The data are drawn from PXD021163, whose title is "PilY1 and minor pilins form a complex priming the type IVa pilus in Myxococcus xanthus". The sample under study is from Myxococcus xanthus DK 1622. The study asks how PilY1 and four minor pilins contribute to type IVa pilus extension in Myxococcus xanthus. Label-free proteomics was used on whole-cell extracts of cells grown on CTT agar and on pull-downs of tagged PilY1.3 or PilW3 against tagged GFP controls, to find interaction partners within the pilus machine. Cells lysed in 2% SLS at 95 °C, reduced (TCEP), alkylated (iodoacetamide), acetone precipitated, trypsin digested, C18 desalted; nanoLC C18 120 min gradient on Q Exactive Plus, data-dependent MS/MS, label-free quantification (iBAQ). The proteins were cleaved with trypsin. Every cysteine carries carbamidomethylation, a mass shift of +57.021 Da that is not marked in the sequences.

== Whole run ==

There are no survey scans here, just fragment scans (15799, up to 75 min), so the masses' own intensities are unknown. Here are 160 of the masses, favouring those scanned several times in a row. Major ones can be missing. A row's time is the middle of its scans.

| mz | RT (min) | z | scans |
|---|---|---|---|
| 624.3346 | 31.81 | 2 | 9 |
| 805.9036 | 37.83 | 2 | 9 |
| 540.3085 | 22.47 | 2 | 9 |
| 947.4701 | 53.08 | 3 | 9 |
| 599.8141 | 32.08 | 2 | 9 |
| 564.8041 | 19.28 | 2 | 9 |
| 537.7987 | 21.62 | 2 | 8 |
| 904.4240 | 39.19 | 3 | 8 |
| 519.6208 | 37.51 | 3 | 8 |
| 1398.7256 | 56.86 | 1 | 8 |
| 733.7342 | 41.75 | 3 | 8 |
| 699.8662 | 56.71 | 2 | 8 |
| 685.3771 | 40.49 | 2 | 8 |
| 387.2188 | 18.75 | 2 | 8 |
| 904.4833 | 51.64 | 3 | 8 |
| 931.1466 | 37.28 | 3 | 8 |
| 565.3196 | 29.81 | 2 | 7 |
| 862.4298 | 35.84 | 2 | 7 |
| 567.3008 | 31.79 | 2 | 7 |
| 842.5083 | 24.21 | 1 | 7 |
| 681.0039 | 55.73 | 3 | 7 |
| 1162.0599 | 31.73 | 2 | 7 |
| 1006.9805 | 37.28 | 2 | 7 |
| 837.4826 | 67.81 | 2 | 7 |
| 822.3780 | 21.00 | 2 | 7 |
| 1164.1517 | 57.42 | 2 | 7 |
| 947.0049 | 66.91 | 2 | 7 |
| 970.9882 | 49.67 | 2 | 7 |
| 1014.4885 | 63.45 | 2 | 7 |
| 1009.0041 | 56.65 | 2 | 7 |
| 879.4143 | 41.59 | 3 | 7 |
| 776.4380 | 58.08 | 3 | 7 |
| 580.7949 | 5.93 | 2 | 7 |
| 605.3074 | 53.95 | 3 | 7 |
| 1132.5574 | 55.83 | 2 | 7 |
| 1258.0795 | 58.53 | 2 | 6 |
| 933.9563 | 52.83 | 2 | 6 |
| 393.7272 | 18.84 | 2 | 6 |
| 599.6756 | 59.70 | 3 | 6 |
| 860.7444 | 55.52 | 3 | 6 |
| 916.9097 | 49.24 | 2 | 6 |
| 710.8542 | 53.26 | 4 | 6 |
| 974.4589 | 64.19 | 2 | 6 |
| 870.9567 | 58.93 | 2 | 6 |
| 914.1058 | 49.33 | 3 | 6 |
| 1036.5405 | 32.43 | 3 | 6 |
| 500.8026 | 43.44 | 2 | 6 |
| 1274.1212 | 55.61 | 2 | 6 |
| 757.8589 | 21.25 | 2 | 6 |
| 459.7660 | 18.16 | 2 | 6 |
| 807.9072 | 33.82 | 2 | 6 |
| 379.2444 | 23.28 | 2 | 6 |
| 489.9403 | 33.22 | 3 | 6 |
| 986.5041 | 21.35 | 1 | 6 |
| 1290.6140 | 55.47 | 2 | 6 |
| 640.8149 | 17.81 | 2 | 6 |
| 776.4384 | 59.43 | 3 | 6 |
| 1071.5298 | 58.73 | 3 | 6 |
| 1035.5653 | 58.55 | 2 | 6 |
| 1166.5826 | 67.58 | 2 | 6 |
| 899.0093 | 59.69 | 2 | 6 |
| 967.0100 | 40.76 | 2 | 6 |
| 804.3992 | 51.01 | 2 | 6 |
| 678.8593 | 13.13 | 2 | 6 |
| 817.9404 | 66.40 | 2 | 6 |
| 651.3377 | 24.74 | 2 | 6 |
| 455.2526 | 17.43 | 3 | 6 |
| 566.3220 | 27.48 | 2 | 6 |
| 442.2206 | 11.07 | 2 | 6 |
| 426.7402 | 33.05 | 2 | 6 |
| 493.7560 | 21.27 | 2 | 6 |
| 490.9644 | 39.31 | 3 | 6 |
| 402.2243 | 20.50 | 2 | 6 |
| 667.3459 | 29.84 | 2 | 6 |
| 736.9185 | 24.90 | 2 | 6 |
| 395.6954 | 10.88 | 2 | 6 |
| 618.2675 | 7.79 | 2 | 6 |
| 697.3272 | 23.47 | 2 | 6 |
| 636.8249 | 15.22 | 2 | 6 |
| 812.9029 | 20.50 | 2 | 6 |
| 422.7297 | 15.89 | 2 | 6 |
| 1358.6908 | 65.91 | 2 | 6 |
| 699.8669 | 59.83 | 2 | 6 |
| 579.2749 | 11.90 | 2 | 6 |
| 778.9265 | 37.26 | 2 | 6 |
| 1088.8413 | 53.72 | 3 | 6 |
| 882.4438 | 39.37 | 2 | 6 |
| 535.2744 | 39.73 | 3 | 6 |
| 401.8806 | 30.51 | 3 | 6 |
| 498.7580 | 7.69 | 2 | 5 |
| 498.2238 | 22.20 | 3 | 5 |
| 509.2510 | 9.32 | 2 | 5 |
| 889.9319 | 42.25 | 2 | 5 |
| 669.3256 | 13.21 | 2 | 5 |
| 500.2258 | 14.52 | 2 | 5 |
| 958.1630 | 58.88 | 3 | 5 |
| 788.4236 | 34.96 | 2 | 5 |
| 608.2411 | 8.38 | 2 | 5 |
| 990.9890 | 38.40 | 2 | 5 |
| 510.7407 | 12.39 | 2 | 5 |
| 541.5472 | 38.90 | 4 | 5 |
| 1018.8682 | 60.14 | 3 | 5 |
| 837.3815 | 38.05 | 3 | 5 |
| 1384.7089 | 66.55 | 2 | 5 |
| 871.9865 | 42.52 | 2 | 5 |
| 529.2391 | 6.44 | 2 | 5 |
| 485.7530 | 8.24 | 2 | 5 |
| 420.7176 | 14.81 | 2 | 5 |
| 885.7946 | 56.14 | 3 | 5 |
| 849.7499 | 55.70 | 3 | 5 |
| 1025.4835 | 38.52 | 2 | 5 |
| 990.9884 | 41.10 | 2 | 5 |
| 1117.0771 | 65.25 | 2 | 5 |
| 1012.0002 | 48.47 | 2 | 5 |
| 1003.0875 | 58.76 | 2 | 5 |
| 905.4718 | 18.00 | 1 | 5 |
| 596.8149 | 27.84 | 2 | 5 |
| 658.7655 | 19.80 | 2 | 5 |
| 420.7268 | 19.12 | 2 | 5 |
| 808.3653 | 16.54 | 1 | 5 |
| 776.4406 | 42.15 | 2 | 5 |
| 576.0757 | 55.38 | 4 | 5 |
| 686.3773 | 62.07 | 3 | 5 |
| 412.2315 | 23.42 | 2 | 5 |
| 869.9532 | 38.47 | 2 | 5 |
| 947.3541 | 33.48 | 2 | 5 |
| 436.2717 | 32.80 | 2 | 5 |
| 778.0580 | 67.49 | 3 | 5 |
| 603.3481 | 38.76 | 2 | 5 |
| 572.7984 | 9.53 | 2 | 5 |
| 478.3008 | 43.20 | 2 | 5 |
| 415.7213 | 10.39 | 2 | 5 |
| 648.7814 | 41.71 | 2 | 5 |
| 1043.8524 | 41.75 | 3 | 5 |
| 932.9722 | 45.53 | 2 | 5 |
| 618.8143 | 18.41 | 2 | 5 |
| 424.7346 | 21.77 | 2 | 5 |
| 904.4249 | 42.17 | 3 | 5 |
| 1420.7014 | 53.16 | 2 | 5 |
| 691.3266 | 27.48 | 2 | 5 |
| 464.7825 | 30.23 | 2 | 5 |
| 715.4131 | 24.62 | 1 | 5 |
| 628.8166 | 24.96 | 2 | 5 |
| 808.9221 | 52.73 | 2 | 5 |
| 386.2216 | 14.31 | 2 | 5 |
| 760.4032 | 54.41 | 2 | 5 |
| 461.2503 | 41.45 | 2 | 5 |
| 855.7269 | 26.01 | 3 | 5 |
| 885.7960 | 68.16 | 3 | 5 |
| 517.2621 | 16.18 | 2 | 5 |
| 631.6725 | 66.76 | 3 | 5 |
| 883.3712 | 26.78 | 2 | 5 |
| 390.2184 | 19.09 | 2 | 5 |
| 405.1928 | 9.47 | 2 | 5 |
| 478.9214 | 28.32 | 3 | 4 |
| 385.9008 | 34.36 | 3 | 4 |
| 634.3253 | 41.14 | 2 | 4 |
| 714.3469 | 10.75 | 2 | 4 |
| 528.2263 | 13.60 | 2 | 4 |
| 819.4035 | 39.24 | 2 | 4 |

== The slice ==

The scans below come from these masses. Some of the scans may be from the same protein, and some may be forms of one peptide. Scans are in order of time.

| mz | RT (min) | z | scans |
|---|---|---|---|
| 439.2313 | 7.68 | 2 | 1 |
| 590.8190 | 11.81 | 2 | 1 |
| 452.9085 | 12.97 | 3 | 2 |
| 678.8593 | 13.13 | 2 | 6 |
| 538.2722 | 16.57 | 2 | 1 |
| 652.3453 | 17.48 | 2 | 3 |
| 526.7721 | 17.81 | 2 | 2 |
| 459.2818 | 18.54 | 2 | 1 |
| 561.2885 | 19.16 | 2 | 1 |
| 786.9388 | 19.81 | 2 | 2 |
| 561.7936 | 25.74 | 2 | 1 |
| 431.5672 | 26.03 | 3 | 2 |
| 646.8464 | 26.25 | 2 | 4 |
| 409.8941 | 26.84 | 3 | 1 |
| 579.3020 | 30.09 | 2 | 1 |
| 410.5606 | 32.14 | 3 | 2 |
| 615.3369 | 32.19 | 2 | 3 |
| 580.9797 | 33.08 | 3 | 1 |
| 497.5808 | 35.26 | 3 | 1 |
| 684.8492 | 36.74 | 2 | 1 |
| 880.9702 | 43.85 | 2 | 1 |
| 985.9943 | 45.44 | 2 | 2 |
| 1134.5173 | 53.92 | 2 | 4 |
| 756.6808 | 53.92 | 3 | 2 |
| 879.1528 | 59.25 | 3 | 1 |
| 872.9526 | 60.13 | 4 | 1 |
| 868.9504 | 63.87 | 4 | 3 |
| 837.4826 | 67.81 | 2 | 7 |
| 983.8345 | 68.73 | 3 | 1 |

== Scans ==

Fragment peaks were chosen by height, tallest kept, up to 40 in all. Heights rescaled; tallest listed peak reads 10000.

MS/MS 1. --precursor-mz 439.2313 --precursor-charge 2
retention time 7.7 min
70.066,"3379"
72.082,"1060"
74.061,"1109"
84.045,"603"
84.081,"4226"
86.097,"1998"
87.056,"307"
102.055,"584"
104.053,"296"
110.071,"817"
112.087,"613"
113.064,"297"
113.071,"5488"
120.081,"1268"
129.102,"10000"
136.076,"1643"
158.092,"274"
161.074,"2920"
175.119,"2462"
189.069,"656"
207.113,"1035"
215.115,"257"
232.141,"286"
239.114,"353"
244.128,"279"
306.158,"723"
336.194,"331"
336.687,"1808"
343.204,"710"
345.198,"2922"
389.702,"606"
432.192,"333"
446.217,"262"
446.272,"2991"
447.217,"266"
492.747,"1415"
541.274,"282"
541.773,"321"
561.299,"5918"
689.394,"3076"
Explained peaks:
y1 +R: 175.119
y2 +G: 232.141
y4 +TL: 446.272
y5 +D: 561.299
y6 +K: 689.394
y6^2: 345.198
b2 +GM: 189.069
b4 +KD: 432.192
y1-17: 158.092
y2-17: 215.115
y6-18^2: 336.194
y6-17^2: 336.687
a2: 161.074
internal KD: 244.128
imm. T: 74.061
imm. K-17: 84.081
imm. L/I: 86.097
imm. M: 104.053
imm. R-17: 112.087
Top candidate: GMKDTLGR (0.99)

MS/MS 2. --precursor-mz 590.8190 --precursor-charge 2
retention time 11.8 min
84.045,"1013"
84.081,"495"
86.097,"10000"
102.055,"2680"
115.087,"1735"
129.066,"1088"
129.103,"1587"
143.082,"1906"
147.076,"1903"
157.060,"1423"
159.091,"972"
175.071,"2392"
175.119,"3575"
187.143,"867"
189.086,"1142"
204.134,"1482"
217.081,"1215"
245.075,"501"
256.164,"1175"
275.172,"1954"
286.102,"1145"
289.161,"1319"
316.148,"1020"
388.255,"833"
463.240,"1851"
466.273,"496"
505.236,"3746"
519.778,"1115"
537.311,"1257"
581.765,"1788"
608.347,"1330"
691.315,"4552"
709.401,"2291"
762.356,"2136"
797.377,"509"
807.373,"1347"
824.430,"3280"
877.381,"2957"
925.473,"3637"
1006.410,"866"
Explained peaks:
y3 +YRK: 466.273
y4 +A: 537.311
y5 +A: 608.347
y6 +T: 709.401
y7 +D: 824.430
y8 +T: 925.473
y8^2: 463.240
y9^2 +L: 519.778
b2 +AA: 143.082
b3 +L: 256.164
y1-18: 129.103
a2: 115.087
imm. K-17: 84.081
imm. L/I: 86.097
Top candidate: AALTDTAAYRK (0.99)

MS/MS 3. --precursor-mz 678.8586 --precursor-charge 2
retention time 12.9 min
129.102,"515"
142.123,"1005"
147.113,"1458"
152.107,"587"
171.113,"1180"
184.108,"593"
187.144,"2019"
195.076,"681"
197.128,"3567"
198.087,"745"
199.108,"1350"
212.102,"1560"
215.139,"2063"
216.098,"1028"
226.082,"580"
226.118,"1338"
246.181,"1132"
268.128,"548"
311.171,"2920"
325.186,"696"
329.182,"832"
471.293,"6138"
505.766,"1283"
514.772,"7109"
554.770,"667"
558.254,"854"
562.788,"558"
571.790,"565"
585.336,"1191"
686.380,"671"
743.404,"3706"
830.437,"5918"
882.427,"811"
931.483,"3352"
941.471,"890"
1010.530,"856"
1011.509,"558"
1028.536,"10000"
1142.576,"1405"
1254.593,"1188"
Explained peaks:
y1 +K: 147.113
y2 +V: 246.181
y4 +PQ: 471.293
y5 +N: 585.336
y6 +T: 686.380
y7 +G: 743.404
y8 +S: 830.437
y9 +T: 931.483
y10 +P: 1028.536
y10^2: 514.772
y11 +N: 1142.576
y11^2: 571.790
b2 +LT: 215.139
b3 +N: 329.182
y1-18: 129.102
y10-18: 1010.530
y10-17: 1011.509
y10-18^2: 505.766
y11-18^2: 562.788
b2-18: 197.128
b3-18: 311.171
a2: 187.144
internal PT-28: 171.113
internal NP-28: 184.108
internal TN-18: 198.087
internal PT: 199.108
internal NP: 212.102
internal TN: 216.098
internal PQ: 226.118
internal PQV: 325.186
internal PTSGTN: 558.254
Top candidate: LTNPTSGTNPQVK (0.99)

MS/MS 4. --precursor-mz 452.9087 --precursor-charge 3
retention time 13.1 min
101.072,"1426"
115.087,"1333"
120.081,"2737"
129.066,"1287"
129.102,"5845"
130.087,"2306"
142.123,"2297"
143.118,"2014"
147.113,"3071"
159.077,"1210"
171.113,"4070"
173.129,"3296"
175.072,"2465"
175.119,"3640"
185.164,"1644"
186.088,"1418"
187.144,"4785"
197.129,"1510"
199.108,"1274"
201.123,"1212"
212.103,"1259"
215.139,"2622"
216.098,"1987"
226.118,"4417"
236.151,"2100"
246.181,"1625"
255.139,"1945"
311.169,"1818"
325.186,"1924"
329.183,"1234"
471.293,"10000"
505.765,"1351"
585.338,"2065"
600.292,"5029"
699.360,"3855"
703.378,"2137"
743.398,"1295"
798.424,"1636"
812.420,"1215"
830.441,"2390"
Same neutral mass as scan 3, at another charge and at about the same time. The peaks in common include scan 3's b2, b3, y1, y2, y4, y5, y7 and y8.
Explained peaks:
y1 +K: 147.113
y2 +V: 246.181
y4 +PQ: 471.293
y4^2: 236.151
y5 +N: 585.338
y7 +GT: 743.398
y8 +S: 830.441
b2 +LT: 215.139
b3 +N: 329.183
y1-18: 129.102
y1-17: 130.087
y8-18: 812.420
y10-18^2: 505.765
b2-18: 197.129
b3-18: 311.169
a2: 187.144
internal PQV: 325.186
imm. Q: 101.072
Top candidate: LTNPTSGTNPQVK (0.99)

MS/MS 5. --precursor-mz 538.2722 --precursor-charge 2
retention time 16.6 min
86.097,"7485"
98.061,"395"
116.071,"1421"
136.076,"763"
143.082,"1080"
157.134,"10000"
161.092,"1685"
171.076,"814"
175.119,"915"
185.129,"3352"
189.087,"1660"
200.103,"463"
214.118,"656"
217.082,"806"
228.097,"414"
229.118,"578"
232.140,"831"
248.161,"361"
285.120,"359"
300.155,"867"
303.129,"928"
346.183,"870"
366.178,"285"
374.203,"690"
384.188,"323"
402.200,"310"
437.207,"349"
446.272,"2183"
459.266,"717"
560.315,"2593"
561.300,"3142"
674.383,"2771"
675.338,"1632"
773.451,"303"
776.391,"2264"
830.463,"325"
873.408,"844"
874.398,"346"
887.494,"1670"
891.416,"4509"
Explained peaks:
y1 +R: 175.119
y2 +G: 232.140
y3 +N: 346.183
y4 +L: 459.266
y5 +T: 560.315
y6 +D: 675.338
y7 +T: 776.391
y8 +D: 891.416
b2 +AL: 185.129
b3 +D: 300.155
y8-18: 873.408
y8-17: 874.398
y8-18^2: 437.207
a2: 157.134
internal DT-28: 189.087
internal DT: 217.082
internal LD: 229.118
imm. L/I: 86.097
Top candidate: ALDTDTLNGR (0.99)

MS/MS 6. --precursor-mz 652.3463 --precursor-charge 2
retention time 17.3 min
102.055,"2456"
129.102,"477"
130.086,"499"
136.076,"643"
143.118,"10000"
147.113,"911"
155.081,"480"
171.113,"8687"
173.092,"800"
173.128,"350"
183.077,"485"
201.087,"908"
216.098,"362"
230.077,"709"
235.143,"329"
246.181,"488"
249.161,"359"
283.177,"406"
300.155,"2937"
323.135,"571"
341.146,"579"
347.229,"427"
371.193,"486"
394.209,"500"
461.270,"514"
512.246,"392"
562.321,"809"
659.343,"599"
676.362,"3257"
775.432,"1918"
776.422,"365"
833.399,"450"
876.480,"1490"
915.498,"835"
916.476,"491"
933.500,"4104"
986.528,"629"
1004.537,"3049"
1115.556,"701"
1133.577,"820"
Explained peaks:
y1 +K: 147.113
y2 +V: 246.181
y3 +T: 347.229
y4 +N: 461.270
y5 +T: 562.321
y6 +N: 676.362
y7 +V: 775.432
y8 +T: 876.480
y9 +G: 933.500
y10 +A: 1004.537
y11 +E: 1133.577
b2 +GL: 171.113
b3 +E: 300.155
b4 +A: 371.193
y1-18: 129.102
y1-17: 130.086
y6-17: 659.343
y9-18: 915.498
y9-17: 916.476
y10-18: 986.528
a2: 143.118
internal EA-28: 173.092
internal EA-18: 183.077
internal EA: 201.087
internal NT: 216.098
imm. E: 102.055
Top candidate: GLEAGTVNTNTVK (0.99)

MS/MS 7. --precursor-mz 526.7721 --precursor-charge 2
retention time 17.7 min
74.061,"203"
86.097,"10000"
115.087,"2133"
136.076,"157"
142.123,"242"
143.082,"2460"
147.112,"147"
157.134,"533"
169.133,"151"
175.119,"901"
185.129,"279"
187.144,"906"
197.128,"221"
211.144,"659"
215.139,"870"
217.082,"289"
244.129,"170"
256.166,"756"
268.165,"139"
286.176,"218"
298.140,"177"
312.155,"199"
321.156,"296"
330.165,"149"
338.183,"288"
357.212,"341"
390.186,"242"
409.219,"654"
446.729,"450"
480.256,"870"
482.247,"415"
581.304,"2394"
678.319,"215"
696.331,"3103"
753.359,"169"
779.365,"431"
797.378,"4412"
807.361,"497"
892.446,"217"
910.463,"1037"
Compared with scan 2, the neutral mass is about 128.09 Da lighter. The peaks in common include that scan's b2 and b3. Shifted by that mass: scan 2's y3 to 338.183 (y2 here), y4 to 409.219 (y3 here), y5 to 480.256 (y4 here), y6 to 581.304 (y5 here), y7 to 696.331 (y6 here).
Explained peaks:
y1 +R: 175.119
y2 +Y: 338.183
y3 +A: 409.219
y4 +A: 480.256
y5 +T: 581.304
y6 +D: 696.331
y7 +T: 797.378
y8 +L: 910.463
b2 +AA: 143.082
b3 +L: 256.166
b4 +T: 357.212
y2-17: 321.156
y6-18: 678.319
y7-18: 779.365
y7-18^2: 390.186
y8-18: 892.446
y8-18^2: 446.729
y9-18^2: 482.247
a2: 115.087
internal AL-28: 157.134
internal AL: 185.129
internal LT-28: 187.144
internal LT-18: 197.128
internal LT: 215.139
internal TD: 217.082
internal TAA: 244.129
internal ALT-18: 268.165
internal ALT: 286.176
internal LTD-18: 312.155
internal LTD: 330.165
imm. T: 74.061
imm. L/I: 86.097
imm. Y: 136.076
Top candidate: AALTDTAAYR (0.99)

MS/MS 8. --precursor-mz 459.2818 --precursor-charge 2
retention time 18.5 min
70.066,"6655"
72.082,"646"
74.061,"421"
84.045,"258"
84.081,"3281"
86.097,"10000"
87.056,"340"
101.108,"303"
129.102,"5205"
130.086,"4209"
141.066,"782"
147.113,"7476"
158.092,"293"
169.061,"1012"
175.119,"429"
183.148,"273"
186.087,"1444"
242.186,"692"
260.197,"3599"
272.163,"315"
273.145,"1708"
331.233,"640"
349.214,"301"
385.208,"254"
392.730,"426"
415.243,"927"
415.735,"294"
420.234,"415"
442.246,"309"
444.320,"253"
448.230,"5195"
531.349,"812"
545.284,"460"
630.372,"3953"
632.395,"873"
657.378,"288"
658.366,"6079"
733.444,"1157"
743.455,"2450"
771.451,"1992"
Explained peaks:
y1 +K: 147.113
y2 +L: 260.197
b4: 448.230
b5 +P: 545.284
b5^2: 273.145
b6 +I: 658.366
b7 +L: 771.451
y1-18: 129.102
y1-17: 130.086
y2-18: 242.186
a4: 420.234
a6: 630.372
a7: 743.455
imm. P: 70.066
imm. K-17: 84.081
imm. L/I: 86.097
imm. K: 101.108
Top candidate: RGYAPILK (0.98)
Likely also present: ANTTSLALK (2+), giving b2 186.087, y3 331.233, y4 444.320, y5 531.349, y6 632.395, y7 733.444

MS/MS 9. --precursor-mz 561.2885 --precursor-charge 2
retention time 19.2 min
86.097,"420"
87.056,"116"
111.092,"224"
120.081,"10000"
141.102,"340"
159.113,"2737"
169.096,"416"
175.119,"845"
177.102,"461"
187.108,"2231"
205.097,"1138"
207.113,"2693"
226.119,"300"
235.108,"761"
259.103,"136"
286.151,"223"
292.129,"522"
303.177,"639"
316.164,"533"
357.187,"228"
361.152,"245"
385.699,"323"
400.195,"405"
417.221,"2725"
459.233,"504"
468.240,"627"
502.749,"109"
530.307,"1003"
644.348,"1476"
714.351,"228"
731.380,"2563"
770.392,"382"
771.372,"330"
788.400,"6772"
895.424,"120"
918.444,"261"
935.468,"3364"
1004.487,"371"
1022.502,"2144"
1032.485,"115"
Explained peaks:
y1 +R: 175.119
y2 +Q: 303.177
y3 +N: 417.221
y4 +I: 530.307
y5 +N: 644.348
y6 +S: 731.380
y7 +G: 788.400
y8 +F: 935.468
y8^2: 468.240
y9 +S: 1022.502
b2 +VS: 187.108
y2-17: 286.151
y3-17: 400.195
y6-17: 714.351
y6-18^2: 357.187
y7-18: 770.392
y7-17: 771.372
y7-18^2: 385.699
y8-17: 918.444
y8-18^2: 459.233
y9-18: 1004.487
y9-18^2: 502.749
b2-18: 169.096
b3-18: 316.164
a2: 159.113
internal FG-28: 177.102
internal FG: 205.097
internal SF-28: 207.113
internal SF: 235.108
internal GSN: 259.103
internal SFG: 292.129
imm. L/I: 86.097
imm. N: 87.056
imm. F: 120.081
Top candidate: VSFGSNINQR (0.99)

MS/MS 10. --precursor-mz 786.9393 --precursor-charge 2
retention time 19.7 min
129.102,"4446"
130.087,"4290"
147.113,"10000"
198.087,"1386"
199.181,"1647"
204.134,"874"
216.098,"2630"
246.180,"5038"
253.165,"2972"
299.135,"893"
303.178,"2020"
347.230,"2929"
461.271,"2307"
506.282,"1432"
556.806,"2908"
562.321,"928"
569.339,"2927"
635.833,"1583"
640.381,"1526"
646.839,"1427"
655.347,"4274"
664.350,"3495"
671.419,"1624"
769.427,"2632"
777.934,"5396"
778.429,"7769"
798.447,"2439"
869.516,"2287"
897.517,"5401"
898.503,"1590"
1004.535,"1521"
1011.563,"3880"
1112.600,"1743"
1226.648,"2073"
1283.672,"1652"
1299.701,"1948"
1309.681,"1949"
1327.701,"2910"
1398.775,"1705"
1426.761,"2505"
Against scan 6, the neutral mass is about 269.19 Da heavier. Recurring here: scan 6's y1, y2, y3, y4, y5 and y10. Shifted by that mass: that scan's b3 to 569.339 (b5 here), b4 to 640.381 (b6 here).
Explained peaks:
y1 +K: 147.113
y2 +V: 246.180
y3 +T: 347.230
y4 +N: 461.271
y5 +T: 562.321
y10: 1004.535
b5: 569.339
b6 +A: 640.381
b8 +GT: 798.447
b9 +V: 897.517
b10 +N: 1011.563
b10^2: 506.282
b11 +T: 1112.600
b11^2: 556.806
b12 +N: 1226.648
b13 +T: 1327.701
b13^2: 664.350
b14 +V: 1426.761
y1-18: 129.102
y1-17: 130.087
b2-17: 253.165
b13-18: 1309.681
b13-18^2: 655.347
a9: 869.516
a13: 1299.701
a14: 1398.775
p-18^2: 777.934
p-17^2: 778.429
internal NT-18: 198.087
internal NT: 216.098
Top candidate: IRGLEAGTVNTNTVK (0.99)

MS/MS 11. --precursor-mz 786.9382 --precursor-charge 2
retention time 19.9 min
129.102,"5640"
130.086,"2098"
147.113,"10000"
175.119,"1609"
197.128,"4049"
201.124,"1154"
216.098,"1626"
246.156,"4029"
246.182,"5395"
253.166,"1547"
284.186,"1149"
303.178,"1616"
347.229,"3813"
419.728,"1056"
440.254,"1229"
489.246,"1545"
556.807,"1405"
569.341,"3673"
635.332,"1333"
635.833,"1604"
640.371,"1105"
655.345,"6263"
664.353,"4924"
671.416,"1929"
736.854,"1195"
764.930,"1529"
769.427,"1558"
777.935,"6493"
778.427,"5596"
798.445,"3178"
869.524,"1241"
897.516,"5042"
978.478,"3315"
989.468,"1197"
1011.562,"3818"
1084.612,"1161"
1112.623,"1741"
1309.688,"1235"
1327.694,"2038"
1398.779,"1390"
Same precursor as scan 10 and at about the same time. Shared peaks include that scan's b9, b10, b11^2, b13, b13^2, y1, y2 and y3.
Explained peaks:
y1 +K: 147.113
y2 +V: 246.182
y3 +T: 347.229
b5: 569.341
b8 +AGT: 798.445
b9 +V: 897.516
b10 +N: 1011.562
b11^2 +T: 556.807
b13 +NT: 1327.694
b13^2: 664.353
y1-18: 129.102
y1-17: 130.086
b2-17: 253.166
b9-18^2: 440.254
b13-18: 1309.688
b13-18^2: 655.345
a9: 869.524
p-18^2: 777.935
p-17^2: 778.427
internal TV: 201.124
internal NT: 216.098
Top candidate: IRGLEAGTVNTNTVK (0.99)

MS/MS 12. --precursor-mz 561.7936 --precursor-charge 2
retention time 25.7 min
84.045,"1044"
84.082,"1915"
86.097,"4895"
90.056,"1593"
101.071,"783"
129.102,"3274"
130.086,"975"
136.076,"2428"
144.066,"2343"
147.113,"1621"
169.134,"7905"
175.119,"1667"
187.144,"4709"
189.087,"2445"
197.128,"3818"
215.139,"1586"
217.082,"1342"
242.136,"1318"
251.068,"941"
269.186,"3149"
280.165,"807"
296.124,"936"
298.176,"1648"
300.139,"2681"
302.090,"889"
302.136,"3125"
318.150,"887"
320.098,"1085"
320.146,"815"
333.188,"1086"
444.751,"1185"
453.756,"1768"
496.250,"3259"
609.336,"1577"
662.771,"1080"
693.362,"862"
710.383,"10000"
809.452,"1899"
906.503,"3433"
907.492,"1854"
Explained peaks:
y1 +R: 175.119
y3 +AS: 333.188
y4 +Y: 496.250
y5 +I: 609.336
y6 +T: 710.383
y7 +V: 809.452
y8 +P: 906.503
y8^2: 453.756
b2 +DT: 217.082
y6-17: 693.362
y8-18^2: 444.751
b3-18: 296.124
a2: 189.087
internal PV-28: 169.134
internal TI-28: 187.144
internal PV: 197.128
internal TI: 215.139
internal TPV-18: 280.165
internal TPV: 298.176
imm. L/I: 86.097
imm. Y: 136.076
Top candidate: DTPVTIYASR (0.99)

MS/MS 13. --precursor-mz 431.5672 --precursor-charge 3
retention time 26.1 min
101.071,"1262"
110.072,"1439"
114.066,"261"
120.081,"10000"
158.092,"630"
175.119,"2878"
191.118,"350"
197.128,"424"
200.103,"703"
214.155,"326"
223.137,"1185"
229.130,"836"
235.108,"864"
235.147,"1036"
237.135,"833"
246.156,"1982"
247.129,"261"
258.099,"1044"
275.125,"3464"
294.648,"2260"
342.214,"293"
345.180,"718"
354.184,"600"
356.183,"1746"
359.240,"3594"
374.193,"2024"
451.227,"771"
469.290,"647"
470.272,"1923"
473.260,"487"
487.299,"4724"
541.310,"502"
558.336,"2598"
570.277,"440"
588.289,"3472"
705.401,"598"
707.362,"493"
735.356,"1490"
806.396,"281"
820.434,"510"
Explained peaks:
y1 +R: 175.119
y2 +A: 246.156
y3 +L: 359.240
y4 +Q: 487.299
y5 +A: 558.336
y6 +F: 705.401
y7 +D: 820.434
b2 +HH: 275.125
b3 +V: 374.193
b4 +V: 473.260
b4^2: 237.135
b5 +D: 588.289
b5^2: 294.648
b6 +F: 735.356
b7 +A: 806.396
y1-17: 158.092
y2-17: 229.130
y3-17: 342.214
y4-18: 469.290
y4-17: 470.272
y5-17: 541.310
b3-18: 356.183
b5-18: 570.277
a2: 247.129
a6: 707.362
internal AQ: 200.103
internal HVVD: 451.227
imm. Q: 101.071
imm. H: 110.072
imm. F: 120.081
Top candidate: HHVVDFAQLAR (0.99)

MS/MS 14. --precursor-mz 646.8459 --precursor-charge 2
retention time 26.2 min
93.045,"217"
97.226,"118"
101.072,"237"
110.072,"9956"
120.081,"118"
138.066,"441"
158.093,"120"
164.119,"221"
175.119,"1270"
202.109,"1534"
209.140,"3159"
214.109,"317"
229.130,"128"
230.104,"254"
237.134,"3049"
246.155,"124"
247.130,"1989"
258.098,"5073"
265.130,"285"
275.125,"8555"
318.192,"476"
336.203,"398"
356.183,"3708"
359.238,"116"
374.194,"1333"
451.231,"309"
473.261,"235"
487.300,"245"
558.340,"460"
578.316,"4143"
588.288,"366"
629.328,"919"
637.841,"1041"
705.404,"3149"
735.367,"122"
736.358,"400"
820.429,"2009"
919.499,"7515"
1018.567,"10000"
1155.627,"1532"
The same neutral mass as scan 13, at another charge and at about the same time. Recurring here: scan 13's b5, y1, y2, y3, y4, y5, y6 and y7.
Explained peaks:
y1 +R: 175.119
y2 +A: 246.155
y3 +L: 359.238
y4 +Q: 487.300
y5 +A: 558.340
y6 +F: 705.404
y7 +D: 820.429
y8 +V: 919.499
y9 +V: 1018.567
y10 +H: 1155.627
y10^2: 578.316
b2 +HH: 275.125
b3 +V: 374.194
b4 +V: 473.261
b5 +D: 588.288
y1-17: 158.093
y2-17: 229.130
b3-18: 356.183
a2: 247.130
p-18^2: 637.841
internal HV-28: 209.140
internal HV: 237.134
internal HVV: 336.203
internal HVVD: 451.231
imm. Q: 101.072
imm. H: 110.072
imm. F: 120.081
Top candidate: HHVVDFAQLAR (0.99)

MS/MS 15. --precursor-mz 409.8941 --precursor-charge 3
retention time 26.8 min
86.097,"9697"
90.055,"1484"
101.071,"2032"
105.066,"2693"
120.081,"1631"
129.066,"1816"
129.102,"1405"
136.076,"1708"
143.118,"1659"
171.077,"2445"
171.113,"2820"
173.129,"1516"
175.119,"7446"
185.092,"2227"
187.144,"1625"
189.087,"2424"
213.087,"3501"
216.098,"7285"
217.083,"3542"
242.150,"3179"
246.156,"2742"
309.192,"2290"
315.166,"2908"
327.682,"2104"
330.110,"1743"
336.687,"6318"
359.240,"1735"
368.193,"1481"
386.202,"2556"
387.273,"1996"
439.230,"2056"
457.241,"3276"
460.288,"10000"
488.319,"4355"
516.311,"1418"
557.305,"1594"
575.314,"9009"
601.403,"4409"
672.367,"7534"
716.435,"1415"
Explained peaks:
y1 +R: 175.119
y2 +A: 246.156
y3 +L: 359.240
y4 +T: 460.288
y5 +D: 575.314
y6 +P: 672.367
y6^2: 336.687
b2 +SQ: 216.098
b3 +V: 315.166
b4 +A: 386.202
b5 +A: 457.241
y5-18: 557.305
y6-18^2: 327.682
b4-18: 368.193
b5-18: 439.230
internal VA-28: 143.118
internal VA: 171.113
internal PD-28: 185.092
internal DT-28: 189.087
internal PD: 213.087
internal DT: 217.083
internal VAA: 242.150
imm. L/I: 86.097
imm. Q: 101.071
Top candidate: SQVAAVPDTLAR (0.99)

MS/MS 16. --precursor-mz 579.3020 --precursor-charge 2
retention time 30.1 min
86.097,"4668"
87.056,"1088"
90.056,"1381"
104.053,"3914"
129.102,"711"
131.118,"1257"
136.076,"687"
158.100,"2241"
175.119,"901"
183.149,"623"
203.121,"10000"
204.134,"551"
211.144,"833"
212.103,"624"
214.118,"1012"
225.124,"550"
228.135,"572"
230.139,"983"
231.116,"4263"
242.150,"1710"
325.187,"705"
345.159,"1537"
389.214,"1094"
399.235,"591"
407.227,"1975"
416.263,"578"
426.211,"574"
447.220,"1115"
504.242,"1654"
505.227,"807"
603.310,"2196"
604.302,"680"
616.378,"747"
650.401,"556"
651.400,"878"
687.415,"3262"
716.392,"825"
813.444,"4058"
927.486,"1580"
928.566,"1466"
Explained peaks:
y2 +GK: 204.134
y4 +AN: 389.214
y5 +D: 504.242
y6 +V: 603.310
y7 +L: 716.392
y8 +P: 813.444
y8^2: 407.227
y9 +N: 927.486
b2 +MV: 231.116
b3 +N: 345.159
y1-18: 129.102
a2: 203.121
internal PL-28: 183.149
internal PL: 211.144
internal NP: 212.103
internal VN: 214.118
internal NPL: 325.187
imm. L/I: 86.097
imm. N: 87.056
imm. M: 104.053
Top candidate: MVNPLVDANGK (0.99)

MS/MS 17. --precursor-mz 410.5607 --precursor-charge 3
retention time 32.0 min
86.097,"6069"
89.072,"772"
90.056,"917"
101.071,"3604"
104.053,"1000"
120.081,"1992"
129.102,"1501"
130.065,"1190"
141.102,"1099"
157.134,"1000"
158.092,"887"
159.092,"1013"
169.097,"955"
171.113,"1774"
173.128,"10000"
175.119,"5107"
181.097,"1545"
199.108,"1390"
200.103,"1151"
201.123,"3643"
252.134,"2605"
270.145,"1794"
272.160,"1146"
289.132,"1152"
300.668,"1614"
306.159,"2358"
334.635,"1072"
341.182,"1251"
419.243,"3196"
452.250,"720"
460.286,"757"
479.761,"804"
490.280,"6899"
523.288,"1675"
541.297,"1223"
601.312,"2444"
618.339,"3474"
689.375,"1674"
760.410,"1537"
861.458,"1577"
Explained peaks:
y1 +R: 175.119
y2 +M: 306.159
y3 +L: 419.243
y4 +A: 490.280
y5 +Q: 618.339
y6 +A: 689.375
y7 +A: 760.410
y8 +T: 861.458
y9^2 +P: 479.761
b2 +TV: 201.123
b3 +A: 272.160
b6 +PTA: 541.297
y1-17: 158.092
y2-17: 289.132
y5-17: 601.312
b5-18: 452.250
b6-18: 523.288
a2: 173.128
internal AP-28: 141.102
internal AP: 169.097
internal VA: 171.113
internal PT-18: 181.097
internal PT: 199.108
internal AQ: 200.103
internal APT-18: 252.134
internal APT: 270.145
internal APTA: 341.182
imm. L/I: 86.097
imm. Q: 101.071
imm. M: 104.053
Top candidate: TVAPTAAQALMR (0.99)

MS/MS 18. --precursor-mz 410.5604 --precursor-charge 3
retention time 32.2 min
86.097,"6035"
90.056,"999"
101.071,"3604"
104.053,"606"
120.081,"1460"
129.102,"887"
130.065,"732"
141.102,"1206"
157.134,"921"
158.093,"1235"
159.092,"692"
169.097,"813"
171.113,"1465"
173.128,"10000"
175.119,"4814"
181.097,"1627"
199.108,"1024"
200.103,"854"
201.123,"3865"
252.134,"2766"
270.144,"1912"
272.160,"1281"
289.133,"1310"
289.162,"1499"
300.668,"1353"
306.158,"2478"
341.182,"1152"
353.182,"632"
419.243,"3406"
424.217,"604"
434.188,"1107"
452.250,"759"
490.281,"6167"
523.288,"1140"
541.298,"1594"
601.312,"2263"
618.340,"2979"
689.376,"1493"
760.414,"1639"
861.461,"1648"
Same precursor as scan 17 and at about the same time. Shared peaks include that scan's y1, y2, y3, y4, y5, y6, y7 and y8.
Explained peaks:
y1 +R: 175.119
y2 +M: 306.158
y3 +L: 419.243
y4 +A: 490.281
y5 +Q: 618.340
y6 +A: 689.376
y7 +A: 760.414
y8 +T: 861.461
b2 +TV: 201.123
b3 +A: 272.160
b6 +PTA: 541.298
y1-17: 158.093
y2-17: 289.133
y5-17: 601.312
b5-18: 452.250
b6-18: 523.288
a2: 173.128
internal AP-28: 141.102
internal AP: 169.097
internal VA: 171.113
internal PT-18: 181.097
internal PT: 199.108
internal AQ: 200.103
internal APT-18: 252.134
internal APT: 270.144
internal APTA: 341.182
imm. L/I: 86.097
imm. Q: 101.071
imm. M: 104.053
Top candidate: TVAPTAAQALMR (0.99)

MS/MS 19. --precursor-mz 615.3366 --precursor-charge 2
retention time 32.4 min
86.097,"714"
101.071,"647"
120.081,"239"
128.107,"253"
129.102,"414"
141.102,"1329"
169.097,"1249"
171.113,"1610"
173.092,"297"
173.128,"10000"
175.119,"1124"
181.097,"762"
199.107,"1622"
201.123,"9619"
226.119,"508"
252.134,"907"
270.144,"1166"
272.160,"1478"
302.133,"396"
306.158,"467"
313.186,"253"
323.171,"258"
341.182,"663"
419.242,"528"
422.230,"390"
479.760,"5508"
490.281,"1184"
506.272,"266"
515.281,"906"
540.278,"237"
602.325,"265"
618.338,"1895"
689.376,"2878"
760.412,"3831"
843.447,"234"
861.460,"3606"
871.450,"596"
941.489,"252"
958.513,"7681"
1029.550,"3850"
Same neutral mass as scan 18, in a different charge state and at about the same time. Recurring here: scan 18's y1, y2, y3, y4, y5, y6, y7 and y8.
Explained peaks:
y1 +R: 175.119
y2 +M: 306.158
y3 +L: 419.242
y4 +A: 490.281
y5 +Q: 618.338
y6 +A: 689.376
y7 +A: 760.412
y8 +T: 861.460
y9 +P: 958.513
y9^2: 479.760
y10 +A: 1029.550
y10^2: 515.281
b2 +TV: 201.123
b3 +A: 272.160
y8-18: 843.447
y8-18^2: 422.230
y9-17: 941.489
y10-18^2: 506.272
a2: 173.128
internal AP-28: 141.102
internal AP: 169.097
internal VA: 171.113
internal TA: 173.092
internal PT-18: 181.097
internal PT: 199.107
internal APT-18: 252.134
internal APT: 270.144
internal QAL: 313.186
internal APTA: 341.182
internal PTAAQA: 540.278
imm. L/I: 86.097
imm. Q: 101.071
Top candidate: TVAPTAAQALMR (0.99)

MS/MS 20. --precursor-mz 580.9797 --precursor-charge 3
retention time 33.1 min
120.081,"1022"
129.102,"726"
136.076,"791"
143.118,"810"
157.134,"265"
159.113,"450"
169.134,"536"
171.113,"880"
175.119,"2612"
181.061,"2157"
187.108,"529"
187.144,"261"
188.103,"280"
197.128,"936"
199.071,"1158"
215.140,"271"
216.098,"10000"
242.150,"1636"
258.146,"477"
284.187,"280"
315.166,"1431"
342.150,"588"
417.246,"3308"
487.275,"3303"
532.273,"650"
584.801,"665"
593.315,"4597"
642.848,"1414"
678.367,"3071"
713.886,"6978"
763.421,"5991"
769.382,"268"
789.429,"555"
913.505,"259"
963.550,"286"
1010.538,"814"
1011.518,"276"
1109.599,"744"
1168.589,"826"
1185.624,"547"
Relative to scan 15, the neutral mass is about 513.26 Da heavier. Recurring here: scan 15's b2, b3 and y1. Shifted by that mass, divided by the ion's charge: scan 15's y6 to 1185.624 (y10 here), y6^2 to 593.315 (y10^2 here).
Explained peaks:
y1 +R: 175.119
y3 +LE: 417.246
y4 +D: 532.273
y8^2: 487.275
y10 +PD: 1185.624
y10^2: 593.315
y11^2 +V: 642.848
y12^2 +A: 678.367
y13^2 +A: 713.886
y14^2 +V: 763.421
b2 +SQ: 216.098
b3 +V: 315.166
y10-17: 1168.589
y10-17^2: 584.801
b2-17: 199.071
a2: 188.103
internal VA-28: 143.118
internal VP-28: 169.134
internal VA: 171.113
internal TL-28: 187.144
internal VP: 197.128
internal TL: 215.140
internal VAA: 242.150
Top candidate: SQVAAVPDTLARDLER (0.99)

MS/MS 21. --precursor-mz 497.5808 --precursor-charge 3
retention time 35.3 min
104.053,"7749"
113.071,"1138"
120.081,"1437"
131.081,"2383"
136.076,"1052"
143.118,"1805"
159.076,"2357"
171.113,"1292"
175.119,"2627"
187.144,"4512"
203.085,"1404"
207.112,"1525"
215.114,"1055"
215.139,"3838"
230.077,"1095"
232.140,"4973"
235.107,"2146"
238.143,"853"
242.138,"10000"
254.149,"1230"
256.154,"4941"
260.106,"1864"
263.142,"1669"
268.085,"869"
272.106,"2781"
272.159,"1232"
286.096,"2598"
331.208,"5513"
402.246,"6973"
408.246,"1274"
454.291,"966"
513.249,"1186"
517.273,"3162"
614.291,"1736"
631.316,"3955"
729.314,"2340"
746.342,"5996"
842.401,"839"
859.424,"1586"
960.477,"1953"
Explained peaks:
y1 +R: 175.119
y2 +G: 232.140
y3 +V: 331.208
y4 +A: 402.246
y5 +D: 517.273
y6 +N: 631.316
y7 +D: 746.342
y8 +L: 859.424
y9 +T: 960.477
b2 +GT: 159.076
y2-17: 215.114
y7-17: 729.314
b3-18: 272.106
b6-18: 513.249
b7-18: 614.291
b9-18: 842.401
a2: 131.081
internal GL-28: 143.118
internal GL: 171.113
internal LT-28: 187.144
internal MA: 203.085
internal LT: 215.139
internal DN: 230.077
internal GLT-18: 254.149
internal MAG: 260.106
internal GLT: 272.159
imm. M: 104.053
Top candidate: GTMAGLTLDNDAVGR (0.99)

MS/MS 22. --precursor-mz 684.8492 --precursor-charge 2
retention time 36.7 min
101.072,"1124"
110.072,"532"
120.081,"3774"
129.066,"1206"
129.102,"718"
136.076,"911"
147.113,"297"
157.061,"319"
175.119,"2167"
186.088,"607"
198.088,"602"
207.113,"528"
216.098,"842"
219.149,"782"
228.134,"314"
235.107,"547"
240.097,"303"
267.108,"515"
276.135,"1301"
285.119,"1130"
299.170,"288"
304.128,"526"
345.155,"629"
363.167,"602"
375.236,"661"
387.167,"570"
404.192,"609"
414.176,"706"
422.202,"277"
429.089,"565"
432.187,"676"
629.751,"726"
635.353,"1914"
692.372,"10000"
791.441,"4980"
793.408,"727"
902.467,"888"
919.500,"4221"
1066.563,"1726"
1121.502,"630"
Explained peaks:
y1 +R: 175.119
y3 +TV: 375.236
y5 +PY: 635.353
y6 +G: 692.372
y7 +V: 791.441
y8 +Q: 919.500
y9 +F: 1066.563
b2 +AG: 129.066
b3 +S: 216.098
y8-17: 902.467
b3-18: 198.088
b4-18: 285.119
b5-18: 432.187
a2: 101.072
internal SF-28: 207.113
internal QV: 228.134
internal SF: 235.107
internal FQ: 276.135
internal SFQ-18: 345.155
internal SFQ: 363.167
imm. F: 120.081
imm. Y: 136.076
Top candidate: AGSSFQVGPYTVR (0.99)

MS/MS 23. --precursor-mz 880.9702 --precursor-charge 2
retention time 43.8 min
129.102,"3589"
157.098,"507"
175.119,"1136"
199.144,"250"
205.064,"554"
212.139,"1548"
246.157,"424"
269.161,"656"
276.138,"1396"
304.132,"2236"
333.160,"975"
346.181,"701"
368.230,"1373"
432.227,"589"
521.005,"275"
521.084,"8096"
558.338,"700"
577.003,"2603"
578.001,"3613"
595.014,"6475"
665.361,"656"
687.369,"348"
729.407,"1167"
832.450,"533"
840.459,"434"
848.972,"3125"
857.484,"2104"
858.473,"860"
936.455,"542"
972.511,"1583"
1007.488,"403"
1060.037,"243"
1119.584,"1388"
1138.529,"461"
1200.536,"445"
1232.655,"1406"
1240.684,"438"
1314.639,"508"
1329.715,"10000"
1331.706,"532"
Explained peaks:
y1 +R: 175.119
y2 +A: 246.157
y6: 558.338
y7 +E: 687.369
y9 +GL: 857.484
y10 +D: 972.511
y11 +F: 1119.584
y12 +L: 1232.655
y13 +P: 1329.715
y13^2: 665.361
y14^2 +K: 729.407
b2 +VG: 157.098
b3 +M(+15.99): 304.132
b4 +K: 432.227
y9-17: 840.459
b4-64: 368.230
a2: 129.102
a3: 276.138
p-64^2: 848.972
internal GM(+15.99): 205.064
internal GM(+15.99)K: 333.160
Top candidate: VGM(+15.99)KPLFDGLEAAGIAR (0.99)

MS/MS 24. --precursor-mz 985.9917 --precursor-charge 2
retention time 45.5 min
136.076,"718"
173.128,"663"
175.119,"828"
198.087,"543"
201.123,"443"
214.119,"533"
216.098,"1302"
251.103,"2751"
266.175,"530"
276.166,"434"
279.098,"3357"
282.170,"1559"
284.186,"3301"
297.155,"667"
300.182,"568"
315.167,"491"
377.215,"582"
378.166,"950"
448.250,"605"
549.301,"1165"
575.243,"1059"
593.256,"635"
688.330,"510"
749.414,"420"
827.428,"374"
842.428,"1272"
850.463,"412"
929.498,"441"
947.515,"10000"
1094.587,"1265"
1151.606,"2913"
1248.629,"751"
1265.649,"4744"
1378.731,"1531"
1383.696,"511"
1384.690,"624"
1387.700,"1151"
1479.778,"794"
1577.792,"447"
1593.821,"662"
Explained peaks:
y1 +R: 175.119
y2 +T: 276.166
y3 +T: 377.215
y4 +A: 448.250
y5 +T: 549.301
y7 +TV: 749.414
y8 +T: 850.463
y9 +P: 947.515
y10 +F: 1094.587
y11 +G: 1151.606
y12 +N: 1265.649
y13 +L: 1378.731
y14 +T: 1479.778
y15 +N: 1593.821
b2 +DY: 279.098
b3 +V: 378.166
b5 +NT: 593.256
y9-18: 929.498
y12-17: 1248.629
b5-18: 575.243
b6-18: 688.330
a2: 251.103
internal TV-28: 173.128
internal NT-18: 198.087
internal TV: 201.123
internal VN: 214.119
internal NT: 216.098
internal VNT-18: 297.155
internal VNT: 315.167
imm. Y: 136.076
Top candidate: DYVNTLNGFPTTVTATTR (0.99)

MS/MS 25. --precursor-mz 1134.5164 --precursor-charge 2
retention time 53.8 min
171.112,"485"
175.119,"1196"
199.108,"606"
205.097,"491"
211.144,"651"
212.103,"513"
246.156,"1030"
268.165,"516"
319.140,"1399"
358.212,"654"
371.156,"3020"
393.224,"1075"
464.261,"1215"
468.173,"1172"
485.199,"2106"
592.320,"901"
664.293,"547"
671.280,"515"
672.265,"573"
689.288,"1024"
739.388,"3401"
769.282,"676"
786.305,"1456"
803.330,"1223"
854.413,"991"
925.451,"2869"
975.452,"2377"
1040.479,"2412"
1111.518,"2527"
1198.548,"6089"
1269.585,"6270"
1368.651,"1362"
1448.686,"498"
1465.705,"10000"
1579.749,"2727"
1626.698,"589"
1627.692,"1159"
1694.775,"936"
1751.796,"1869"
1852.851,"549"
Explained peaks:
y1 +R: 175.119
y2 +A: 246.156
y3 +F: 393.224
y4 +A: 464.261
y5 +Q: 592.320
y6 +F: 739.388
y7 +D: 854.413
y8 +A: 925.451
y9 +D: 1040.479
y10 +A: 1111.518
y11 +S: 1198.548
y12 +A: 1269.585
y13 +V: 1368.651
y14 +P: 1465.705
y15 +N: 1579.749
y16 +D: 1694.775
y17 +G: 1751.796
y18 +T: 1852.851
y19^2 +P: 975.452
b2 +FG: 205.097
b3 +N: 319.140
b7: 689.288
b8 +N: 803.330
y14-17: 1448.686
b7-18: 671.280
b7-17: 672.265
b8-17: 786.305
internal VA: 171.112
internal PT: 199.108
internal NP: 212.103
internal PVA: 268.165
internal PTGD: 371.156
internal PTGDN: 485.199
Top candidate: FGNPTGDNPVASADADFQAFAR (0.99)

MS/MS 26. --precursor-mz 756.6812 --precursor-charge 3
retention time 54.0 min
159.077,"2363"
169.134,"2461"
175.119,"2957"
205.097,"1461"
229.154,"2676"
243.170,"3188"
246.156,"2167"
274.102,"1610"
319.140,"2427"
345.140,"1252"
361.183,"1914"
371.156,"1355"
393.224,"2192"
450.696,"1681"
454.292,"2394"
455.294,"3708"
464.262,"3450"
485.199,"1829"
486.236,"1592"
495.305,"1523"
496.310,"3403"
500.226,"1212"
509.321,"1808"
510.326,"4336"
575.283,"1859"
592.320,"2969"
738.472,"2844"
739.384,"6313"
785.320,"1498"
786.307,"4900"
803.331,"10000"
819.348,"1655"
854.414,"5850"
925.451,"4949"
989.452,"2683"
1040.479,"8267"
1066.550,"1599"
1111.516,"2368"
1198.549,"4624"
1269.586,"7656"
Same neutral mass as scan 25, at another charge and at about the same time. The peaks in common include that scan's y5, y6, y7, y8, y9, y10, y11 and y12.
Explained peaks:
y1 +R: 175.119
y2 +A: 246.156
y3 +F: 393.224
y4 +A: 464.262
y5 +Q: 592.320
y6 +F: 739.384
y7 +D: 854.414
y8 +A: 925.451
y9 +D: 1040.479
y10 +A: 1111.516
y11 +S: 1198.549
y12 +A: 1269.586
b2 +FG: 205.097
b3 +N: 319.140
b8: 803.331
b8-18: 785.320
b8-17: 786.307
internal TG: 159.077
internal TGD: 274.102
internal ASAD: 345.140
internal PTGD: 371.156
internal PTGDN: 485.199
Top candidate: FGNPTGDNPVASADADFQAFAR (0.99)

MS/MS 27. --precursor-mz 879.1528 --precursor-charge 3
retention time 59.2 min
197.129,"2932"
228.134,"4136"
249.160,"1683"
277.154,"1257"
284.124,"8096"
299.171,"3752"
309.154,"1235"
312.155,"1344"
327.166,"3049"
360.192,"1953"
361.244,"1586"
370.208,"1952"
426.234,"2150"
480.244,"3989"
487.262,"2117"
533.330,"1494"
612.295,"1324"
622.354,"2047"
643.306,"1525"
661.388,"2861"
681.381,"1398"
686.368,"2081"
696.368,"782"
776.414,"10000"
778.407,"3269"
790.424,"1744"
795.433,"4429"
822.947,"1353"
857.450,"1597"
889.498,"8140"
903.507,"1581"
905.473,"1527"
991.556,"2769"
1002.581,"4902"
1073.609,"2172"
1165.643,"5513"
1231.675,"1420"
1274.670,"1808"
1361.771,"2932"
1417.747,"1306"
Explained peaks:
y3 +TIK: 361.244
y5 +TA: 533.330
y6 +Q: 661.388
y7 +D: 776.414
y8 +L: 889.498
y9 +L: 1002.581
y10 +Y: 1165.643
y12 +PV: 1361.771
y12^2: 681.381
y15^2 +PAD: 822.947
b2 +LN: 228.134
b3 +A: 299.171
b4 +A: 370.208
b7 +PTQ: 696.368
b8 +V: 795.433
b10 +PV: 991.556
b13 +PAD: 1274.670
b8-17: 778.407
internal VP: 197.129
internal YL-28: 249.160
internal YL: 277.154
internal PAD: 284.124
internal PTQ-18: 309.154
internal DPV: 312.155
internal PTQ: 327.166
internal PVY: 360.192
internal PTQV: 426.234
internal PVPAD: 480.244
internal PTQVPV: 622.354
internal PADPVY: 643.306
Top candidate: LNAAPTQVPVPADPVYLLDQTATIK (0.99)

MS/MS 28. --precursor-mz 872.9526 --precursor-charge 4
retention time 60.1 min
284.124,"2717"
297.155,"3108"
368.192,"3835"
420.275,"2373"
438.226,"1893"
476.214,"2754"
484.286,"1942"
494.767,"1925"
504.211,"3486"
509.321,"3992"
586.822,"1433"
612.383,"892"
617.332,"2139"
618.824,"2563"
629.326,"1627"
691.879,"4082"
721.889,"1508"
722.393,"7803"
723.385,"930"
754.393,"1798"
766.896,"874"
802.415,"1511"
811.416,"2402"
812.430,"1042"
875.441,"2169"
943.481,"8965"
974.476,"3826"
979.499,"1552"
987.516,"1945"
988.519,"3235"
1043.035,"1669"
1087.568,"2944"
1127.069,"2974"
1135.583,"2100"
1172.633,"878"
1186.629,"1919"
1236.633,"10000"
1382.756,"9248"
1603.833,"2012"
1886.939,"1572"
Explained peaks:
y6: 617.332
y7 +H: 754.393
y8 +G: 811.416
y9 +Y: 974.476
y10 +I: 1087.568
y11 +V: 1186.629
y13 +PV: 1382.756
y13^2: 691.879
y18^2: 943.481
y18^3: 629.326
y21^2 +GAA: 1043.035
y23^2 +PA: 1127.069
b4: 484.286
b7 +PFM(+15.99): 875.441
b7^2: 438.226
b8 +L: 988.519
b8^2: 494.767
b9 +F: 1135.583
b10 +T: 1236.633
b10^2: 618.824
b14^2: 766.896
b15 +A: 1603.833
b15^2: 802.415
b18 +PAD: 1886.939
b3-17: 368.192
internal PAD: 284.124
internal PAGA: 297.155
internal PADGY: 504.211
Top candidate: IDRVPFM(+15.99)LFTPAGAAPADGYPVVIYGHGLTGNR (0.99)

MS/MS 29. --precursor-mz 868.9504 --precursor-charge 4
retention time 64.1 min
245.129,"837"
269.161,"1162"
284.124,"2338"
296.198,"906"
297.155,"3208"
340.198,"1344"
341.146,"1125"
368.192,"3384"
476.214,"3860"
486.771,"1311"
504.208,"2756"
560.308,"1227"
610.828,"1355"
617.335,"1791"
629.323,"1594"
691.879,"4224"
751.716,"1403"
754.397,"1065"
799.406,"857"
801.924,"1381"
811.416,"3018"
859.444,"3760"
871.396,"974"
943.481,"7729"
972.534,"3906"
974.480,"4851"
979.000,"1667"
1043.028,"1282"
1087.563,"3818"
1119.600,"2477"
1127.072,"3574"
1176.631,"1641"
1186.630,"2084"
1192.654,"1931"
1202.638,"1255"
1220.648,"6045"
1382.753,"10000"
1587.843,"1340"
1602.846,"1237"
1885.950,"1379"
Against scan 28, the neutral mass is about 16.01 Da lighter. Shared peaks include that scan's y10, y11, y13, y13^2, y18^2, y18^3, y21^2 and y23^2. Shifted by that mass, divided by the ion's charge: that scan's b7 to 859.444, b8^2 to 486.771, b10 to 1220.648, b10^2 to 610.828, b15 to 1587.843.
Explained peaks:
y6: 617.335
y7 +H: 754.397
y8 +G: 811.416
y9 +Y: 974.480
y10 +I: 1087.563
y11 +V: 1186.630
y13 +PV: 1382.753
y13^2: 691.879
y15 +GY: 1602.846
y15^2: 801.924
y18 +PAD: 1885.950
y18^2: 943.481
y18^3: 629.323
y19^2 +A: 979.000
y21^2 +GA: 1043.028
y23^2 +PA: 1127.072
y23^3: 751.716
b7: 859.444
b8 +L: 972.534
b8^2: 486.771
b9 +F: 1119.600
b10 +T: 1220.648
b10^2: 610.828
b15: 1587.843
b3-17: 368.192
b10-18: 1202.638
a10: 1192.654
internal PF: 245.129
internal PAD: 284.124
internal PVV: 296.198
internal PAGA: 297.155
internal PADG: 341.146
internal PADGY: 504.208
Top candidate: IDRVPFMLFTPAGAAPADGYPVVIYGHGLTGNR (0.99)

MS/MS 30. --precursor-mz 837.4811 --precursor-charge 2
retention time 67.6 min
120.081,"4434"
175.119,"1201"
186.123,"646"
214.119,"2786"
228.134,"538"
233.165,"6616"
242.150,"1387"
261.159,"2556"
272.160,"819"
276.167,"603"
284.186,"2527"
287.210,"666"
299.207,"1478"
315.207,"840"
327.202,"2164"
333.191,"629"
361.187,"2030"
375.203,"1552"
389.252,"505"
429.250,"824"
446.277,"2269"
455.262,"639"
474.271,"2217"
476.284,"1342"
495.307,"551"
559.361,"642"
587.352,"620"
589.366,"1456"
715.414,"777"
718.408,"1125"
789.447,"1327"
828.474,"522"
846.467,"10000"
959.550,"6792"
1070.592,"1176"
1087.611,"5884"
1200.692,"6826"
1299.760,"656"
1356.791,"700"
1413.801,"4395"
Explained peaks:
y1 +R: 175.119
y2 +T: 276.167
y3 +L: 389.252
y4 +S: 476.284
y5 +L: 589.366
y6 +E: 718.408
y7 +A: 789.447
y8 +G: 846.467
y9 +L: 959.550
y10 +Q: 1087.611
y11 +L: 1200.692
y12 +V: 1299.760
y13 +G: 1356.791
y14 +G: 1413.801
b2 +FI: 261.159
b4 +GG: 375.203
b5 +V: 474.271
b6 +L: 587.352
b7 +Q: 715.414
y10-17: 1070.592
a2: 233.165
a5: 446.277
a6: 559.361
p-18^2: 828.474
internal GGV: 214.119
internal IGG: 228.134
internal LQ: 242.150
internal IGGV: 327.202
imm. F: 120.081
Top candidate: FIGGVLQLGAELSLTR (0.99)

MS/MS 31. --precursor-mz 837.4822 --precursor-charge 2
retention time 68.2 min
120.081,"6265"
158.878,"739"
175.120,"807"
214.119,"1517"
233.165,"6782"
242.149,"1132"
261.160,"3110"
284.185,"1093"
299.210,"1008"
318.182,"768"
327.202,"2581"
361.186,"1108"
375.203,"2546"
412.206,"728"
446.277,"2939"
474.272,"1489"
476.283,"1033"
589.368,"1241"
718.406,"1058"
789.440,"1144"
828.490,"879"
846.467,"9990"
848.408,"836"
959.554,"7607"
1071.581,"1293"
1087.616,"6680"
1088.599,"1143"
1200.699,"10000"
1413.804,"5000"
The same precursor as scan 30. Shared peaks include scan 30's y5, y6, y7, y8, y9, y10, y11 and y14.
Explained peaks:
y1 +R: 175.120
y4 +SLT: 476.283
y5 +L: 589.368
y6 +E: 718.406
y7 +A: 789.440
y8 +G: 846.467
y9 +L: 959.554
y10 +Q: 1087.616
y11 +L: 1200.699
y14 +GGV: 1413.804
b2 +FI: 261.160
b3 +G: 318.182
b4 +G: 375.203
b5 +V: 474.272
b8 +LQL: 828.490
a2: 233.165
a5: 446.277
internal GGV: 214.119
internal LQ: 242.149
internal IGGV: 327.202
imm. F: 120.081
Top candidate: FIGGVLQLGAELSLTR (0.99)

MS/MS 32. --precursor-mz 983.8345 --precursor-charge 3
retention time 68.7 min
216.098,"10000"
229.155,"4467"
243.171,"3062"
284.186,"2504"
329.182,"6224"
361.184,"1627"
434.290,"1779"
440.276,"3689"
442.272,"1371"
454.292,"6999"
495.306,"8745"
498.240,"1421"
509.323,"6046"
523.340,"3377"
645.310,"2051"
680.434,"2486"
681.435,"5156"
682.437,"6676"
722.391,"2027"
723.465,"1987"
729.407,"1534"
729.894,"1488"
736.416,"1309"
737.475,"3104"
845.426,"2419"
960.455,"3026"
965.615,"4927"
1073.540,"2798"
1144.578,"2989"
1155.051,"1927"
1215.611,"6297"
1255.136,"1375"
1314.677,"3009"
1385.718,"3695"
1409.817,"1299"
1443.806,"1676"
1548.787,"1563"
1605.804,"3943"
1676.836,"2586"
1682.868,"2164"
Explained peaks:
y3 +GER: 361.184
y4 +H: 498.240
y5 +F: 645.310
y7 +TV: 845.426
y8 +D: 960.455
y9 +I: 1073.540
y10 +A: 1144.578
y11 +A: 1215.611
y12 +V: 1314.677
y13 +A: 1385.718
y14 +Y: 1548.787
y15 +G: 1605.804
y16 +A: 1676.836
b2 +TN: 216.098
b3 +I: 329.182
Top candidate: TNILTVANNFNAAGYAVAAIDTVFHGER (0.99)

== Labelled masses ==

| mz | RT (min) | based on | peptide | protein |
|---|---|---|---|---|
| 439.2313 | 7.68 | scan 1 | GMKDTLGR | Lipoprotein (Q1CWS1) |
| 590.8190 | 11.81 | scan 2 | AALTDTAAYRK | Outer membrane protein beta-barrel domain-containing protein (Q1D077) |
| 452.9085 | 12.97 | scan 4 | LTNPTSGTNPQVK | Lipoprotein (Q1CWS1) |
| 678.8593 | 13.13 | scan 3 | LTNPTSGTNPQVK | Lipoprotein (Q1CWS1) |
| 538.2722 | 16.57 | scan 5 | ALDTDTLNGR | Lipoprotein (Q1CWS1) |
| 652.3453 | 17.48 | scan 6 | GLEAGTVNTNTVK | Lipoprotein (Q1CWS1) |
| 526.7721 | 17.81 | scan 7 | AALTDTAAYR | Outer membrane protein beta-barrel domain-containing protein (Q1D077) |
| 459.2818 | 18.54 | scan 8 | RGYAPILK | Lipoprotein (Q1CWS1) |
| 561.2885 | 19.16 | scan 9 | VSFGSNINQR | Outer membrane protein beta-barrel domain-containing protein (Q1D077) |
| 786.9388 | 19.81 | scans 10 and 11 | IRGLEAGTVNTNTVK | Lipoprotein (Q1CWS1) |
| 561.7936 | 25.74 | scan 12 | DTPVTIYASR | cAMP phosphodiesterases class-II (Q1D8V3) |
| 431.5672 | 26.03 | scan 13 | HHVVDFAQLAR | Lipoprotein (Q1CWS1) |
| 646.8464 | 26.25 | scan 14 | HHVVDFAQLAR | Lipoprotein (Q1CWS1) |
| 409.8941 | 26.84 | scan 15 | SQVAAVPDTLAR | Lipoprotein (Q1CWS1) |
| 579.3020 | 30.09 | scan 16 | MVNPLVDANGK | Lipoprotein (Q1CWS1) |
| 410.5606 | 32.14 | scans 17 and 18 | TVAPTAAQALMR | Lipoprotein (Q1CWS1) |
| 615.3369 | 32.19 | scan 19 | TVAPTAAQALMR | Lipoprotein (Q1CWS1) |
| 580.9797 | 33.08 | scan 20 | SQVAAVPDTLARDLER | Lipoprotein (Q1CWS1) |
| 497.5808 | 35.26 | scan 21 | GTMAGLTLDNDAVGR | Lipoprotein (Q1CWS1) |
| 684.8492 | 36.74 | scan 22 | AGSSFQVGPYTVR | cAMP phosphodiesterases class-II (Q1D8V3) |
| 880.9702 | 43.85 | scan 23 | VGM(+15.99)KPLFDGLEAAGIAR | Lipoprotein (Q1CWS1) |
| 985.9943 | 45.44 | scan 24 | DYVNTLNGFPTTVTATTR | Lipoprotein (Q1CWS1) |
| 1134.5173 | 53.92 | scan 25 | FGNPTGDNPVASADADFQAFAR | Outer membrane protein beta-barrel domain-containing protein (Q1D077) |
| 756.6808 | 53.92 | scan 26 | FGNPTGDNPVASADADFQAFAR | Outer membrane protein beta-barrel domain-containing protein (Q1D077) |
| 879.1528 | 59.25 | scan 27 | LNAAPTQVPVPADPVYLLDQTATIK | Lipoprotein (Q1CWS1) |
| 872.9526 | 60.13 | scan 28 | IDRVPFM(+15.99)LFTPAGAAPADGYPVVIYGHGLTGNR | Lipoprotein (Q1CWS1) |
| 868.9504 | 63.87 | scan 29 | IDRVPFMLFTPAGAAPADGYPVVIYGHGLTGNR | Lipoprotein (Q1CWS1) |
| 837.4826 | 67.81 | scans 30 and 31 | FIGGVLQLGAELSLTR | Outer membrane protein beta-barrel domain-containing protein (Q1D077) |
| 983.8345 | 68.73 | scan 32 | TNILTVANNFNAAGYAVAAIDTVFHGER | Lipoprotein (Q1CWS1) |

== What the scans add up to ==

- Scans 1, 3, 4, 5, 6, 8, 10, 11, 13, 14, 15, 16, 17, 18, 19, 20, 21, 23, 24, 27, 28, 29 and 32: 17 peptides of Lipoprotein (MXAN_7039, Q1CWS1). These scans cover residues 98-130, 252-259, 385-397, 440-486, 489-505, 526-565, 591-651 and 780-800 of its 1015 residues.
- Scans 2, 7, 9, 25, 26, 30 and 31: 5 peptides of Outer membrane protein beta-barrel domain-containing protein (MXAN_5809, Q1D077). These scans cover residues 34-55, 228-248 and 255-270 of its 301 residues.
- Scans 12 and 22: 2 peptides of cAMP phosphodiesterases class-II (MXAN_2703, Q1D8V3). These scans cover residues 74-83 and 120-132 of its 251 residues.